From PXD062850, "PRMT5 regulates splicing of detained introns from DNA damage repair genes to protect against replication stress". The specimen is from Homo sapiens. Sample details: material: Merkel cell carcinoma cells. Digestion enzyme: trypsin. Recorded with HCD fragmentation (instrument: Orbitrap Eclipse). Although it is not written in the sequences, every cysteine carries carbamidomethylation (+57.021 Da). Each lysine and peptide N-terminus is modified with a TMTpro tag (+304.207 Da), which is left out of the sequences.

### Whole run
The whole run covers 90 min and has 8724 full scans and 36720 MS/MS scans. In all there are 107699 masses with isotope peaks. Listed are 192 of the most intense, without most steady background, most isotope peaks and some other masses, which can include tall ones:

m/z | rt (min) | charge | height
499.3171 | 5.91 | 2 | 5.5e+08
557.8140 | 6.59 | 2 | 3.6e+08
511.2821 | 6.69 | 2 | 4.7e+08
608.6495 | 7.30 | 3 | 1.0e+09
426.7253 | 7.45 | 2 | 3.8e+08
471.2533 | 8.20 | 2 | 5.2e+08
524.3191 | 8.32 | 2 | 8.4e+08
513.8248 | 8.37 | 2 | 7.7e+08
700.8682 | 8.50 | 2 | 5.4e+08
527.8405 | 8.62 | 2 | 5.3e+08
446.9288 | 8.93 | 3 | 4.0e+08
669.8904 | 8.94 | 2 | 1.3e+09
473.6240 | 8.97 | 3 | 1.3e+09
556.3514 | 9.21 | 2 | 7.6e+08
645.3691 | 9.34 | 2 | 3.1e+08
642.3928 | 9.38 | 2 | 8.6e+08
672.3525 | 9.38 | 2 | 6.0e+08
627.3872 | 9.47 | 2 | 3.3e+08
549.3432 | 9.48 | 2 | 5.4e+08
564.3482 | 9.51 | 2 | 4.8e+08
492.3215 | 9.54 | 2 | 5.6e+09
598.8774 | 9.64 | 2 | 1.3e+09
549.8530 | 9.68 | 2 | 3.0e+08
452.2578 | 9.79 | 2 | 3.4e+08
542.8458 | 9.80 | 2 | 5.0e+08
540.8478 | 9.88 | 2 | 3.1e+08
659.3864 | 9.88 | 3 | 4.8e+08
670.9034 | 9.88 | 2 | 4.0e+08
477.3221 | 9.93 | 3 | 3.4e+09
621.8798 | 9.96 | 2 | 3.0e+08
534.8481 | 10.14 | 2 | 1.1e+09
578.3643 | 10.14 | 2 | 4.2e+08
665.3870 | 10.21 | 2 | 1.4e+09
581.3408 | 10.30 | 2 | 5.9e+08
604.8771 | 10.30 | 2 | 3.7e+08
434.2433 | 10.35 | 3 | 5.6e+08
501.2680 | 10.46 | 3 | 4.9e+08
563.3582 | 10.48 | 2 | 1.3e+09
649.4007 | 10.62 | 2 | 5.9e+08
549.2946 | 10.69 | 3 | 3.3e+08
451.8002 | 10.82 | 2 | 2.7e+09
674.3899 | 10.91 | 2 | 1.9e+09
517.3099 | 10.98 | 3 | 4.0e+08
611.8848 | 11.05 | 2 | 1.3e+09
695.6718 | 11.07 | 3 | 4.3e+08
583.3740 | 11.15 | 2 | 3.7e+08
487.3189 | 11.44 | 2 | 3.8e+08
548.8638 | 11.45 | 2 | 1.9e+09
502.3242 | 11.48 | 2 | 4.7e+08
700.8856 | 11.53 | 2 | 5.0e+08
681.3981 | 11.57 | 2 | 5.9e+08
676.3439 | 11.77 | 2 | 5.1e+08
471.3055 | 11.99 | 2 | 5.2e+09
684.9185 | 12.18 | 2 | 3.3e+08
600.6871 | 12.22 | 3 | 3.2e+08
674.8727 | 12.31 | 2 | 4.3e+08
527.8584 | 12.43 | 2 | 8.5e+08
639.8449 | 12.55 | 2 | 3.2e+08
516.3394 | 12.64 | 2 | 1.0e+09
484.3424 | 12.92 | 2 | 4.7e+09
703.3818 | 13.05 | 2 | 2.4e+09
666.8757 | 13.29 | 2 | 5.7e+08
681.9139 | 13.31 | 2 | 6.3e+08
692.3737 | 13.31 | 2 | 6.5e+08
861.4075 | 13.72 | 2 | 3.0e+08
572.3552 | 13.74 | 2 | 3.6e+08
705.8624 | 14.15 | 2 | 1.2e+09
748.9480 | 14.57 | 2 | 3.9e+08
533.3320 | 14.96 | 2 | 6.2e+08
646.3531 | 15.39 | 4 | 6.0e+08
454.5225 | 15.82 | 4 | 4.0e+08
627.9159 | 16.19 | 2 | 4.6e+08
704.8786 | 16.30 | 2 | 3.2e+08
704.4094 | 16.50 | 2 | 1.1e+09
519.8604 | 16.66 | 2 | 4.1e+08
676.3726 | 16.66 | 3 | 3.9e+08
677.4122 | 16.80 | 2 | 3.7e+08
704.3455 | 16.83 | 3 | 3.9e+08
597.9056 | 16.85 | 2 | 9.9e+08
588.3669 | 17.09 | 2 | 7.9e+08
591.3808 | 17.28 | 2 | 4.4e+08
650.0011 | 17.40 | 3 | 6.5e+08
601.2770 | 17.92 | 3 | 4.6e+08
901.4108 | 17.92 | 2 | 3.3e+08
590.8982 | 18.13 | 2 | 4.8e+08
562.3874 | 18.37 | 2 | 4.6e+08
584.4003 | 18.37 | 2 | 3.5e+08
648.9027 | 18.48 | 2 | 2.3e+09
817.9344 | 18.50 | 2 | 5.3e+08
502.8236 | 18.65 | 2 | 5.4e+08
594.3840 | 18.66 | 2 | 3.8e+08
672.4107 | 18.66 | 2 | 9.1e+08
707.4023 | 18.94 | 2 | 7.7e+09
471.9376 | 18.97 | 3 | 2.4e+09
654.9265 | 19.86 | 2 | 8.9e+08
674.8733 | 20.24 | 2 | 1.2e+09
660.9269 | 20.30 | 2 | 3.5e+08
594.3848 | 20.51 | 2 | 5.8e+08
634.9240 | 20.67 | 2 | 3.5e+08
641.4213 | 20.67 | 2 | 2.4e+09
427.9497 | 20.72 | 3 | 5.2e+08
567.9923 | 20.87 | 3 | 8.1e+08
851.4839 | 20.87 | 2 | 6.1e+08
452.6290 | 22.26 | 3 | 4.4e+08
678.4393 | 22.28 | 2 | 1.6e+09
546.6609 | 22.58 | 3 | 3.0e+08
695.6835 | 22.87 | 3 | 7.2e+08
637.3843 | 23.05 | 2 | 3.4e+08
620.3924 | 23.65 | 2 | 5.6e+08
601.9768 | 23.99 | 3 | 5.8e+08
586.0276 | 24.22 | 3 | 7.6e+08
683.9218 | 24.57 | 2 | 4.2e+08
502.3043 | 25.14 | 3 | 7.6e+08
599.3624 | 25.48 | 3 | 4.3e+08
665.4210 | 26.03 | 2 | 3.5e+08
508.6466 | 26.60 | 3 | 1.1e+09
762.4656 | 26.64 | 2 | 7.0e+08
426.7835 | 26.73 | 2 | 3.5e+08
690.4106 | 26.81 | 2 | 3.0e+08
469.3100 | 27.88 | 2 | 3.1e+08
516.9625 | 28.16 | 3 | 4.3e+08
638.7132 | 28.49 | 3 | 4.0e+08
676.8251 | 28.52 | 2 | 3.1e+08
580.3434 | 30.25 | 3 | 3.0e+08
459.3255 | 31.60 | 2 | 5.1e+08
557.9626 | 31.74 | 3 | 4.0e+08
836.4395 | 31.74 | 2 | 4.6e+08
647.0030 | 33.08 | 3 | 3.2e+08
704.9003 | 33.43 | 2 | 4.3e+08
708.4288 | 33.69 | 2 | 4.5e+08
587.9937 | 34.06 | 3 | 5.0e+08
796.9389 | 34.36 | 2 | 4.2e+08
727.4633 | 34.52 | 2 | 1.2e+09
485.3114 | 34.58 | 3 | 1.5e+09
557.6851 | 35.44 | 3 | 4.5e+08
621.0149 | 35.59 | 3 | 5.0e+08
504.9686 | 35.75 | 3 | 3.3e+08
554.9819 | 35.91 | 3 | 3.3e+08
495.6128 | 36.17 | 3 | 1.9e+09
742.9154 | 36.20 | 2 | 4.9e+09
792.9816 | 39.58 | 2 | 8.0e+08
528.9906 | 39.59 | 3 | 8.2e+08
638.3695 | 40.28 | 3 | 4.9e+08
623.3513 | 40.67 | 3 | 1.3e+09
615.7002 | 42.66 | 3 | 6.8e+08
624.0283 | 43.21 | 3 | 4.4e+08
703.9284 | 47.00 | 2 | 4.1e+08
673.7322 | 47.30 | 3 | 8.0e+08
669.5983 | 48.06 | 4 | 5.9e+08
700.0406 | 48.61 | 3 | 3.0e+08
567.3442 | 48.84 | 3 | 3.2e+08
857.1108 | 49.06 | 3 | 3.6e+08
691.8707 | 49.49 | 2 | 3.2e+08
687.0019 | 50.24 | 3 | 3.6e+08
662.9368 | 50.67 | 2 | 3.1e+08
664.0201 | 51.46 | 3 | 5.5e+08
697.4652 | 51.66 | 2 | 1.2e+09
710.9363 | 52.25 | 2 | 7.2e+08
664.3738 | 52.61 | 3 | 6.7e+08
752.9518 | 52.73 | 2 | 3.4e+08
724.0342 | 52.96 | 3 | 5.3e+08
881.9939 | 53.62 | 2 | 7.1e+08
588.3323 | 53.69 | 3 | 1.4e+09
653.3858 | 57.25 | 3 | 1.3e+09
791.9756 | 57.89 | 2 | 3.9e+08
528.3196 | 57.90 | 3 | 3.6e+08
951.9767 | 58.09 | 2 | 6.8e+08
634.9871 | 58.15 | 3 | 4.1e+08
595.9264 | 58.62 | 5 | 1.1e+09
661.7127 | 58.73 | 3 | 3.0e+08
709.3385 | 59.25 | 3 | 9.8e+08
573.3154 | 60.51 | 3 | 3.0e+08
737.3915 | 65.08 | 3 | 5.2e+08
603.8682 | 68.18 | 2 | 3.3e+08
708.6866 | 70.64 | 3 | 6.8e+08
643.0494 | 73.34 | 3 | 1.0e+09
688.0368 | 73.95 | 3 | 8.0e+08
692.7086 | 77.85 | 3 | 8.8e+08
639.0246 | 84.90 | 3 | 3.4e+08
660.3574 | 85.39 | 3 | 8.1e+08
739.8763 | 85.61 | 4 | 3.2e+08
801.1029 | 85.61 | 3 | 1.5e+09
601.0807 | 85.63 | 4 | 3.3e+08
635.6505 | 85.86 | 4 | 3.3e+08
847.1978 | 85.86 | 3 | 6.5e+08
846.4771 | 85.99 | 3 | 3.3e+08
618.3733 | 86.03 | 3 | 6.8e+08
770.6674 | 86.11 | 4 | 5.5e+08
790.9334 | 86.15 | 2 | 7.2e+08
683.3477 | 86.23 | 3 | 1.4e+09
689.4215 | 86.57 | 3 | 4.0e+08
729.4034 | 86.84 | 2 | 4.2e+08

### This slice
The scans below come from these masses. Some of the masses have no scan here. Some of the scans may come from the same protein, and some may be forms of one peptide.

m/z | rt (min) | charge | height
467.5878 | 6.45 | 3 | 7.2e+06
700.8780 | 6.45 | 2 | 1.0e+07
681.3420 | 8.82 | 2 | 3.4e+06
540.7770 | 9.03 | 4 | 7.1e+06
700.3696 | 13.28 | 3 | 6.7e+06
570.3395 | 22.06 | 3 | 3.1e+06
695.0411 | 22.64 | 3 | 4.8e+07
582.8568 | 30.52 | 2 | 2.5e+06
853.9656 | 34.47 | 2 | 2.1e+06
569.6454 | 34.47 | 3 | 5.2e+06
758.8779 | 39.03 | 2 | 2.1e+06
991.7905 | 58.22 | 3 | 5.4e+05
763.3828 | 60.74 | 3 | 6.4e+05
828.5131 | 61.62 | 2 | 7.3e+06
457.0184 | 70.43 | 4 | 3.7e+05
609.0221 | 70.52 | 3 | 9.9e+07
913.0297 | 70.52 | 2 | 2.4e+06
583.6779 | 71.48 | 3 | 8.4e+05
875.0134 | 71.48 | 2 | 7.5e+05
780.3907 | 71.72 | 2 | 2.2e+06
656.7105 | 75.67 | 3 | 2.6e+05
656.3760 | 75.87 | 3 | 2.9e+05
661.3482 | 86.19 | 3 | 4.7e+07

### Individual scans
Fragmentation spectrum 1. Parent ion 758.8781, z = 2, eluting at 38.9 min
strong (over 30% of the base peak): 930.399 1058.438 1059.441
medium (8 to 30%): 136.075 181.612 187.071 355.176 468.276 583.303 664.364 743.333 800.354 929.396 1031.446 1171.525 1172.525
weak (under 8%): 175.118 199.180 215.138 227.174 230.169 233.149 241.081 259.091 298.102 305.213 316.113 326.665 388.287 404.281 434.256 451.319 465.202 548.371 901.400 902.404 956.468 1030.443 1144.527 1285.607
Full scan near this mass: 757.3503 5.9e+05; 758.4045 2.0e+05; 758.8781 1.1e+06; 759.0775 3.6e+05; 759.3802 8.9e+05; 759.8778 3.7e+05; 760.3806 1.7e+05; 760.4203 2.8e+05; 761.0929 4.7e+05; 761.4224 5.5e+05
Fragment assignments: 233.149 y2+ +IT | 468.276 b1+ +Y | 583.303 b2+ +D | 743.333 b3+ +C | 800.354 b4+ +G | 929.396 b5+ +E | 1058.438 b6+ +E | 1171.525 b7+ +I | 215.138 y2-H2O+ | 901.400 a5+ | 1030.443 a6+ | 298.102 internal GEE-H2O | 316.113 internal GEE | 136.075 imm Y | 305.213 whole tag | 902.404 a5+ isotope | 1031.446 a6+ isotope
Match: YDCGEEILIT (99%)
Source protein: Eukaryotic translation initiation factor 5A-1 (EIF5A, P63241) (or a close relative)

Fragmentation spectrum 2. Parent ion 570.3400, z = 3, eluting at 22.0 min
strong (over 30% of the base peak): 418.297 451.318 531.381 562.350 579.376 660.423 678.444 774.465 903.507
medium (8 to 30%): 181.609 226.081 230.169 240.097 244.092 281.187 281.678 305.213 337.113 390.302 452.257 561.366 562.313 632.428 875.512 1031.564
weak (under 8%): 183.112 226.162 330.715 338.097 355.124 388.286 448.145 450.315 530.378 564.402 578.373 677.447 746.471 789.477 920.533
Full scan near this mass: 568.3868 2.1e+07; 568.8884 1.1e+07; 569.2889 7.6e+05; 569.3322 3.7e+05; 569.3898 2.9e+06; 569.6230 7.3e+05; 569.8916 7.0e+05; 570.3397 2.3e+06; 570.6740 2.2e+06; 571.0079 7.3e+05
Fragment assignments: 451.318 y1+ +K | 226.162 y1++ | 579.376 y2+ +Q | 678.444 y3+ +V | 418.297 b1+ +L | 531.381 b2+ +L | 660.423 b3+ +E | 774.465 b4+ +N | 903.507 b5+ +E | 1031.564 b6+ +Q | 561.366 y2-H2O+ | 562.350 y2-NH3+ | 281.678 y2-NH3++ | 789.477 y4-NH3+ | 390.302 a1+ | 632.428 a3+ | 746.471 a4+ | 875.512 a5+ | 226.081 internal EN-H2O | 244.092 internal EN | 305.213 whole tag
Match: LLENEQVQK (99%)
Source protein: GRIP and coiled-coil domain-containing protein 2 (GCC2, Q8IWJ2)

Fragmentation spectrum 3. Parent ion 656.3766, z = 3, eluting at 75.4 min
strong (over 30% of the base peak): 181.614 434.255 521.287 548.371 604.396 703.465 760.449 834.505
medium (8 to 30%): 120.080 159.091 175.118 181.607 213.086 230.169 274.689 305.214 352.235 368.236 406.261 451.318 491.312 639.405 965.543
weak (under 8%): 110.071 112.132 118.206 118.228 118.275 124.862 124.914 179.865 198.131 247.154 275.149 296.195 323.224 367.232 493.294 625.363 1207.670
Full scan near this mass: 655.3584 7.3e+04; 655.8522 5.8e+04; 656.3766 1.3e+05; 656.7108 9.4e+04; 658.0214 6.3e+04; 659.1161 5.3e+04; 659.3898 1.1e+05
Fragment assignments: 451.318 y1+ +K | 548.371 y2+ +P | 274.689 y2++ | 760.449 y4+ +PD | 491.312 b2+ +SV | 604.396 b3+ +L | 703.465 b4+ +V | 834.505 b5+ +M | 965.543 b6+ +M | 1207.670 b8+ +LE | 213.086 internal PD | 305.214 whole tag
Match: SVLVMMLEPDPK (99%)
Source protein: Membrane-associated tyrosine- and threonine-specific cdc2-inhibitory kinase (PKMYT1, Q99640)

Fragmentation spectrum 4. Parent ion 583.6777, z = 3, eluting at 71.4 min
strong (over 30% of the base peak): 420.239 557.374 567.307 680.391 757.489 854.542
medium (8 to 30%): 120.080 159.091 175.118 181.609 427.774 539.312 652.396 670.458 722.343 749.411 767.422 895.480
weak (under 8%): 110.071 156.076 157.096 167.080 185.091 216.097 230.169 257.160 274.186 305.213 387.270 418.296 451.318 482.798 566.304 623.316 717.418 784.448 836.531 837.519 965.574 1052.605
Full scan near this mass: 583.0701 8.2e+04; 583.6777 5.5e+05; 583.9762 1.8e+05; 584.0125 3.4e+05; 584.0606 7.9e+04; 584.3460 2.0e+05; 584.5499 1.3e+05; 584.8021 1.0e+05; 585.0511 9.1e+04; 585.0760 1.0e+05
Fragment assignments: 175.118 y1+ +R | 274.186 y2+ +V | 387.270 y3+ +L | 557.374 y5+ +GL | 670.458 y6+ +L | 757.489 y7+ +S | 854.542 y8+ +P | 427.774 y8++ | 420.239 b1+ +D | 567.307 b2+ +F | 680.391 b3+ +L | 767.422 b4+ +S | 895.480 b5+ +Q | 257.160 y2-NH3+ | 836.531 y8-H2O+ | 837.519 y8-NH3+ | 965.574 y9-NH3+ | 482.798 y9-H2O++ | 1052.605 y10-NH3+ | 749.411 b4-H2O+ | 539.312 a2+ | 652.396 a3+ | 157.096 internal PS-CO | 167.080 internal PS-H2O | 185.091 internal PS | 216.097 internal SQ | 120.080 imm F | 305.213 whole tag
Match: DFLSQPSLGLLVR (99%)
Source protein: Rho guanine nucleotide exchange factor TIAM1 (TIAM1, Q13009)

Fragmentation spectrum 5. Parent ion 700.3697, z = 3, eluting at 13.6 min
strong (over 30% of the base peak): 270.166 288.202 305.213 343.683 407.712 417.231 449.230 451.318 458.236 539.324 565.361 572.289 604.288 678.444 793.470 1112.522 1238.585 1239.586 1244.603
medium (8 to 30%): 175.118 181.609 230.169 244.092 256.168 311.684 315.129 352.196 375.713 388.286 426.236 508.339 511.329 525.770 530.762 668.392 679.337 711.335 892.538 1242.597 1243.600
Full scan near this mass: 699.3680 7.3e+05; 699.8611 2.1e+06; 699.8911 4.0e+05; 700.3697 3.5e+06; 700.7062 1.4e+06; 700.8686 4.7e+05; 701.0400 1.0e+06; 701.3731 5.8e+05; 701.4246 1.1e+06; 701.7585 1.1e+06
Fragment assignments: 451.318 y1+ +K | 565.361 y2+ +N | 678.444 y3+ +L | 793.470 y4+ +D | 892.538 y5+ +V | 539.324 b2+ +PH | 270.166 b2++ | 343.683 b3++ +M(ox) | 407.712 b4++ +Q | 458.236 b5++ +T | 604.288 b7++ +YE | 711.335 b9++ +VD | 449.230 b5-H2O++ | 530.762 b6-H2O++ | 511.329 a2+ | 305.213 whole tag
Match: PHM(ox)QTYEVDLNK (99%)
Source protein: Succinate dehydrogenase [ubiquinone] iron-sulfur subunit, mitochondrial (SDHB, P21912)

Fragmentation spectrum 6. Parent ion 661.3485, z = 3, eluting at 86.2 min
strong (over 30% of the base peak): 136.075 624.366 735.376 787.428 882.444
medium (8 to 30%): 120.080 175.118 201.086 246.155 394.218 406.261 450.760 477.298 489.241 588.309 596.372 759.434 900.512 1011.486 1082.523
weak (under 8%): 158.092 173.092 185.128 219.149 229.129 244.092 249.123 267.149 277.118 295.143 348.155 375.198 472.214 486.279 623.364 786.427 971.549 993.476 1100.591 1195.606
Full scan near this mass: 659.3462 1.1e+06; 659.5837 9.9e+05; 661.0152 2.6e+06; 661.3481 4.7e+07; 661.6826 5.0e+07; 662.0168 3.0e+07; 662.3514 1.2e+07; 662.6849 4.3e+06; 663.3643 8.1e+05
Fragment assignments: 175.118 y1+ +R | 246.155 y2+ +A | 375.198 y3+ +E | 489.241 y4+ +N | 588.309 y5+ +V | 735.376 y6+ +F | 882.444 y7+ +F | 1011.486 y8+ +E | 1082.523 y9+ +A | 1195.606 y10+ +L | 406.261 b1+ +T | 477.298 b2+ +A | 624.366 b3+ +F | 787.428 b4+ +Y | 900.512 b5+ +L | 971.549 b6+ +A | 1100.591 b7+ +E | 158.092 y1-NH3+ | 229.129 y2-NH3+ | 472.214 y4-NH3+ | 993.476 y8-H2O+ | 596.372 a3+ | 759.434 a4+ | 173.092 internal AE-CO | 185.128 internal LA | 201.086 internal AE | 244.092 internal NE | 249.123 internal EF-CO | 267.149 internal FF-CO | 277.118 internal EF | 295.143 internal FF | 348.155 internal AEF | 120.080 imm F | 136.075 imm Y
Match: TAFYLAEFFVNEAR (99%)
Source protein: Gamma-glutamyl hydrolase (GGH, Q92820)

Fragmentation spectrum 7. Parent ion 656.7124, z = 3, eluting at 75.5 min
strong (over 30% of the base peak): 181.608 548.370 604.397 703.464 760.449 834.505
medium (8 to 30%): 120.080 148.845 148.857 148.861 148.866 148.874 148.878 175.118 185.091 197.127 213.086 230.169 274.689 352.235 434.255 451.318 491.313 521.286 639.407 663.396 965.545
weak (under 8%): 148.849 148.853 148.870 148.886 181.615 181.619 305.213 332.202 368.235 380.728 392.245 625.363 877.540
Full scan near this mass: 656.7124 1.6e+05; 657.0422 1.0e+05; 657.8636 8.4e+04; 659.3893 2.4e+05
Fragment assignments: 451.318 y1+ +K | 548.370 y2+ +P | 274.689 y2++ | 663.396 y3+ +D | 332.202 y3++ | 760.449 y4+ +P | 380.728 y4++ | 392.245 b1+ +S | 491.313 b2+ +V | 604.397 b3+ +L | 703.464 b4+ +V | 834.505 b5+ +M | 965.545 b6+ +M | 185.091 internal PD-CO | 213.086 internal PD | 305.213 whole tag
Match: SVLVMMLEPDPK selected as M+1 (99%)
Source protein: Membrane-associated tyrosine- and threonine-specific cdc2-inhibitory kinase (PKMYT1, Q99640)

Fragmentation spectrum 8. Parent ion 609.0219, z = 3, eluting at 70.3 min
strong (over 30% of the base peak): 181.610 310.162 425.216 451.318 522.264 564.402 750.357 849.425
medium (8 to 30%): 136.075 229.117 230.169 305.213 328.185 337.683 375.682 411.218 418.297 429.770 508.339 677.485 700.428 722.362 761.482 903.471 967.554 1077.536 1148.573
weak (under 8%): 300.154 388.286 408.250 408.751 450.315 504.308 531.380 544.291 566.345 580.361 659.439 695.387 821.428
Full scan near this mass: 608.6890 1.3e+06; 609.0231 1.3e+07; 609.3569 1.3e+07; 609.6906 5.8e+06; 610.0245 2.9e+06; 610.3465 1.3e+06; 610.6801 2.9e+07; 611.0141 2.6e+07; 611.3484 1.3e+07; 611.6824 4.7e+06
Fragment assignments: 451.318 y1+ +K | 564.402 y2+ +I | 677.485 y3+ +L | 522.264 b2+ +CG | 750.357 b4+ +PM | 849.425 b5+ +V | 1077.536 b7+ +LD | 1148.573 b8+ +A | 722.362 a4+ | 821.428 a5+ | 229.117 internal LD | 300.154 internal LDA | 328.185 internal VLD | 305.213 whole tag
Match: CGPMVLDALIK (99%)
Source protein: Succinate dehydrogenase [ubiquinone] iron-sulfur subunit, mitochondrial (SDHB, P21912)

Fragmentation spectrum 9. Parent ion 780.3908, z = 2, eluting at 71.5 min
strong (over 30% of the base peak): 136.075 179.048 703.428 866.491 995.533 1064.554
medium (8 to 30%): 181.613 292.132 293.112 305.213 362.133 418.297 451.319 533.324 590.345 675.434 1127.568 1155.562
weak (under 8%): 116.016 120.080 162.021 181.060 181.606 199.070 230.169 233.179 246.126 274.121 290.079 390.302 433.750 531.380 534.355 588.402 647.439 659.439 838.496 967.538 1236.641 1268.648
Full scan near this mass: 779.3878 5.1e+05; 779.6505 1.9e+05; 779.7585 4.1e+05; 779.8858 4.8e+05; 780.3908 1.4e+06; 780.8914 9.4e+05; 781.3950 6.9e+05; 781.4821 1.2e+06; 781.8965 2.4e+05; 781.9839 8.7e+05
Fragment assignments: 179.048 y1+ +C | 292.132 y2+ +L | 418.297 b1+ +L | 533.324 b2+ +D | 590.345 b3+ +G | 703.428 b4+ +L | 866.491 b5+ +Y | 995.533 b6+ +E | 1155.562 b7+ +C | 1268.648 b8+ +I | 274.121 y2-H2O+ | 390.302 a1+ | 675.434 a4+ | 838.496 a5+ | 967.538 a6+ | 1127.568 a7+ | 290.079 internal EC | 293.112 internal YE | 136.075 imm Y | 305.213 whole tag
Match: LDGLYECILC (99%)
Source protein: Succinate dehydrogenase [ubiquinone] iron-sulfur subunit, mitochondrial (SDHB, P21912)

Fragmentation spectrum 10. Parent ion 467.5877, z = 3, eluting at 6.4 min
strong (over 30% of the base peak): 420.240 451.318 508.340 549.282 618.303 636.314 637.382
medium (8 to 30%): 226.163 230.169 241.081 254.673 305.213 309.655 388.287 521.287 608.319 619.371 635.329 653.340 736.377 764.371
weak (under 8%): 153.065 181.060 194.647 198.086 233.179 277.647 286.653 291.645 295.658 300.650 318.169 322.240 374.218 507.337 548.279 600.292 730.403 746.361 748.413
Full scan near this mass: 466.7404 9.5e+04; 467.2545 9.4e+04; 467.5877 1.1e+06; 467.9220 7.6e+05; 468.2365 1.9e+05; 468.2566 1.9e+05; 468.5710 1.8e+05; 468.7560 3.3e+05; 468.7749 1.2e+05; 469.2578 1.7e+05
Fragment assignments: 451.318 y1+ +K | 226.163 y1++ | 508.340 y2+ +G | 254.673 y2++ | 637.382 y3+ +E | 420.240 b1+ +D | 549.282 b2+ +E | 636.314 b3+ +S | 764.371 b4+ +Q | 619.371 y3-H2O+ | 748.413 y4-NH3+ | 374.218 y4-H2O++ | 618.303 b3-H2O+ | 746.361 b4-H2O+ | 521.287 a2+ | 608.319 a3+ | 736.377 a4+ | 305.213 whole tag
Match: DESQEGK (99%)
Source protein: Succinate dehydrogenase [ubiquinone] iron-sulfur subunit, mitochondrial (SDHB, P21912)

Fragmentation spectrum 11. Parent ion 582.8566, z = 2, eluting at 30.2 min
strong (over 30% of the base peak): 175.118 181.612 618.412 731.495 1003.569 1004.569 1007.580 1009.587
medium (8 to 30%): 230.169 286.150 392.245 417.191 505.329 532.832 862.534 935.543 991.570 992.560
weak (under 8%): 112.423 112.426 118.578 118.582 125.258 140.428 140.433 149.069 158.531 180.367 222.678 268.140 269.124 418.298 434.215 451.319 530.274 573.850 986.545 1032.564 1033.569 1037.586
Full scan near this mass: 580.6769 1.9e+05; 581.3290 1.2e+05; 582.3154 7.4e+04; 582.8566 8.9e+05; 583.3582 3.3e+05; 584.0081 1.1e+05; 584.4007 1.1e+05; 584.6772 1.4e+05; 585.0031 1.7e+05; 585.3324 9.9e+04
Fragment assignments: 175.118 y1+ +R | 434.215 y3+ +MQ | 392.245 b1+ +S | 505.329 b2+ +L | 618.412 b3+ +L | 731.495 b4+ +L | 862.534 b5+ +M | 286.150 y2-NH3+ | 417.191 y3-NH3+ | 530.274 y4-NH3+ | 573.850 parent-H2O++
Match: SLLLMQR (99%)
Source protein: Sterile alpha motif domain-containing protein 1 (SAMD1, Q6SPF0) (or a close relative)

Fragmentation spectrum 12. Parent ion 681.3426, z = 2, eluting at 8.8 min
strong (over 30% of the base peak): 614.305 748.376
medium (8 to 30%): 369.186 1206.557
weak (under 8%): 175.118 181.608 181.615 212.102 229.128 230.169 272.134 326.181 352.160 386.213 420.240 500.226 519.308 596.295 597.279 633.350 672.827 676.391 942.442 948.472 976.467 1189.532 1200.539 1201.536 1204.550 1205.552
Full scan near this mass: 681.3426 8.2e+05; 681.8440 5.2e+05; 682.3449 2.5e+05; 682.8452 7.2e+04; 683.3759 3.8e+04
Fragment assignments: 175.118 y1+ +R | 386.213 y3+ +PN | 614.305 y5+ +PM | 942.442 y8+ +VND | 420.240 b1+ +D | 519.308 b2+ +V | 633.350 b3+ +N | 748.376 b4+ +D | 976.467 b6+ +PM | 272.134 y2-NH3+ | 369.186 y3-NH3+ | 500.226 y4-NH3+ | 597.279 y5-NH3+ | 948.472 a6+ | 672.827 parent-NH3++ | 212.102 internal PN
Match: DVNDPMPNR (99%)
Source protein: N-acetylgalactosaminyltransferase 7 (GALNT7, Q86SF2)

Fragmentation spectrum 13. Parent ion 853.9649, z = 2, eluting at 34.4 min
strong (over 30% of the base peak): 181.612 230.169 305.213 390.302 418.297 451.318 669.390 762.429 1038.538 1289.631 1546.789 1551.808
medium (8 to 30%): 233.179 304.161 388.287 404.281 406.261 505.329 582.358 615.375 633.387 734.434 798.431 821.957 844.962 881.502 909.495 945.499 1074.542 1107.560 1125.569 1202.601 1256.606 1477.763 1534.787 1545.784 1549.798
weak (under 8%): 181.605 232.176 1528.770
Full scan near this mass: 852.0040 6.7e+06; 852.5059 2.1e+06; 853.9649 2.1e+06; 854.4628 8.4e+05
Fragment assignments: 451.318 y1+ +K | 582.358 y2+ +M | 669.390 y3+ +S | 798.431 y4+ +E | 945.499 y5+ +F | 1074.542 y6+ +E | 1202.601 y7+ +Q | 1289.631 y8+ +S | 418.297 b1+ +I | 505.329 b2+ +S | 633.387 b3+ +Q | 762.429 b4+ +E | 909.495 b5+ +F | 1038.538 b6+ +E | 1125.569 b7+ +S | 1256.606 b8+ +M | 615.375 b3-H2O+ | 1107.560 b7-H2O+ | 390.302 a1+ | 734.434 a4+ | 881.502 a5+ | 844.962 parent-H2O++ | 305.213 whole tag
Match: ISQEFESMK (99%)
Source protein: GRIP and coiled-coil domain-containing protein 2 (GCC2, Q8IWJ2)

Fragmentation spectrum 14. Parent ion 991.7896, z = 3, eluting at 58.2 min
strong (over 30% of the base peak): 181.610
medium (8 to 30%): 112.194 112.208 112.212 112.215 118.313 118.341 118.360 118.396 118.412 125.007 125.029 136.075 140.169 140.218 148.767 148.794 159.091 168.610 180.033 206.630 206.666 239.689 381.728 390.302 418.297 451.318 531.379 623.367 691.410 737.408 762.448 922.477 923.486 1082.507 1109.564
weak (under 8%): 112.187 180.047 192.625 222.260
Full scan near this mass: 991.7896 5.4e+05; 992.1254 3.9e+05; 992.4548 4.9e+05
Fragment assignments: 451.318 y1+ +K | 623.367 y3+ +GD | 737.408 y4+ +N | 923.486 y5+ +W | 1109.564 y6+ +W | 418.297 b1+ +I | 531.379 b2+ +L | 691.410 b3+ +C | 762.448 b4+ +A | 922.477 b5+ +C | 1082.507 b6+ +C | 390.302 a1+ | 136.075 imm Y | 159.091 imm W
Match: ILCACCSTSCPSYWWNGDK (99%)
Source protein: Succinate dehydrogenase [ubiquinone] iron-sulfur subunit, mitochondrial (SDHB, P21912)

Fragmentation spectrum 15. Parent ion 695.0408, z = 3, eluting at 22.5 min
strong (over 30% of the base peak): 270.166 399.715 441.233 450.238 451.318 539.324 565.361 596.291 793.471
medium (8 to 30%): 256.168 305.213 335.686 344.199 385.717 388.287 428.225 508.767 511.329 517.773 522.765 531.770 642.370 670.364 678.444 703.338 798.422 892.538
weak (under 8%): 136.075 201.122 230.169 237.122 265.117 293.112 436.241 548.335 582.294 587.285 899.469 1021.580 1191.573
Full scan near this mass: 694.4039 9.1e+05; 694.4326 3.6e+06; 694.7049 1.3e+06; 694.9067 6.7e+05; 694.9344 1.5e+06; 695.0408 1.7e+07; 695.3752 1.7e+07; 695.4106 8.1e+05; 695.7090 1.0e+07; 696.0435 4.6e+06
Relative to scan 5, this peptide measures about 15.99 Da lighter. Recurring here: that scan's b2+, b2++, y1+, y2+, y3+, y4+ and y5+. Shifted by that mass, divided by the ion's charge: that scan's b3++ to 335.686, b4++ to 399.715, b5++ to 450.238, b7++ to 596.291, b9++ to 703.338.
Fragment assignments: 451.318 y1+ +K | 565.361 y2+ +N | 678.444 y3+ +L | 793.471 y4+ +D | 892.538 y5+ +V | 1021.580 y6+ +E | 539.324 b2+ +PH | 270.166 b2++ | 670.364 b3+ +M | 335.686 b3++ | 798.422 b4+ +Q | 399.715 b4++ | 899.469 b5+ +T | 450.238 b5++ | 531.770 b6++ +Y | 1191.573 b7+ +E | 596.291 b7++ | 703.338 b9++ +VD | 548.335 y2-NH3+ | 441.233 b5-H2O++ | 522.765 b6-H2O++ | 587.285 b7-H2O++ | 511.329 a2+ | 642.370 a3+ | 237.122 internal TY-CO | 265.117 internal TY | 293.112 internal YE | 136.075 imm Y | 305.213 whole tag
Match: PHMQTYEVDLNK (99%)
Source protein: Succinate dehydrogenase [ubiquinone] iron-sulfur subunit, mitochondrial (SDHB, P21912)

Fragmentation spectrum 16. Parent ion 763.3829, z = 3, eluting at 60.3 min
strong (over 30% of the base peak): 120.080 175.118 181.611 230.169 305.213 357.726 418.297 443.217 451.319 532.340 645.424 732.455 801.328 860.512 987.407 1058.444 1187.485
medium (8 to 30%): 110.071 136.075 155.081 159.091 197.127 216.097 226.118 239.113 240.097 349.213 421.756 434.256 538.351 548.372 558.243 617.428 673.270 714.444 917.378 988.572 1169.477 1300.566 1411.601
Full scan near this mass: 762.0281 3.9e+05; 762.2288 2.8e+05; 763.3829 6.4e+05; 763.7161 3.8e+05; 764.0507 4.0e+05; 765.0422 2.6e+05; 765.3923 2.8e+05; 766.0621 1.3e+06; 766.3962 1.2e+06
Fragment assignments: 175.118 y1+ +R | 443.217 y3+ +MH | 558.243 y4+ +D | 673.270 y5+ +D | 801.328 y6+ +Q | 987.407 y7+ +W | 1058.444 y8+ +A | 1187.485 y9+ +E | 1300.566 y10+ +L | 418.297 b1+ +L | 532.340 b2+ +N | 645.424 b3+ +L | 732.455 b4+ +S | 860.512 b5+ +Q | 988.572 b6+ +Q | 1169.477 y9-H2O+ | 1411.601 y11-NH3+ | 714.444 b4-H2O+ | 617.428 a3+ | 216.097 internal SQ | 110.071 imm H | 159.091 imm W | 305.213 whole tag
Match: LNLSQQLEAWQDDMHR (99%)
Source protein: BICD family-like cargo adapter 1 (BICDL1, Q6ZP65)

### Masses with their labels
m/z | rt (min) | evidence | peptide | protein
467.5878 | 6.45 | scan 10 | DESQEGK | SDHB
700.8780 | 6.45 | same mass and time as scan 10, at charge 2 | DESQEGK | SDHB
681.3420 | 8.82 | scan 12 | DVNDPMPNR | GALNT7
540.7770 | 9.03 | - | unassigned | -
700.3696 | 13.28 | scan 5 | PHM(ox)QTYEVDLNK | SDHB
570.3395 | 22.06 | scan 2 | LLENEQVQK | GCC2
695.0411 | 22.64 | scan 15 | PHMQTYEVDLNK | SDHB
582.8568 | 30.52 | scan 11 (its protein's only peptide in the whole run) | SLLLMQR | SAMD1 (or a close relative) (rests on one peptide)
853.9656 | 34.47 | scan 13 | ISQEFESMK | GCC2
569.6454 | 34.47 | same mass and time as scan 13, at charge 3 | ISQEFESMK | GCC2
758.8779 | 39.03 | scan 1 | YDCGEEILIT | EIF5A (or a close relative)
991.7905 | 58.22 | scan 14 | ILCACCSTSCPSYWWNGDK | SDHB
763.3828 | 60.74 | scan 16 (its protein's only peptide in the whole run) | LNLSQQLEAWQDDMHR | BICDL1 (rests on one peptide)
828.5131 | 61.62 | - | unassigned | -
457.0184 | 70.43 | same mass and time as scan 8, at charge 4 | CGPMVLDALIK | SDHB
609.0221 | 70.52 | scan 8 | CGPMVLDALIK | SDHB
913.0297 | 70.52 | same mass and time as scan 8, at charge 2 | CGPMVLDALIK | SDHB
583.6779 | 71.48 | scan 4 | DFLSQPSLGLLVR | TIAM1
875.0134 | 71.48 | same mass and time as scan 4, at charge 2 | DFLSQPSLGLLVR | TIAM1
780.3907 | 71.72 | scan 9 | LDGLYECILC | SDHB
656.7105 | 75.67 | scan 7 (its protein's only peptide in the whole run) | SVLVMMLEPDPK selected as M+1 | PKMYT1 (rests on one peptide)
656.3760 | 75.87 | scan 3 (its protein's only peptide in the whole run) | SVLVMMLEPDPK | PKMYT1 (rests on one peptide)
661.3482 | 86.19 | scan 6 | TAFYLAEFFVNEAR | GGH

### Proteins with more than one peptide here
- Scans 2 and 13: 2 peptides of GRIP and coiled-coil domain-containing protein 2 (GCC2, Q8IWJ2). These scans cover residues 501-509 and 744-752 of its 1684 residues.
- Scans 5, 8, 9, 10, 14 and 15: 5 peptides of Succinate dehydrogenase [ubiquinone] iron-sulfur subunit, mitochondrial (SDHB, P21912). These scans cover residues 56-78, 161-167 and 180-205 of its 280 residues.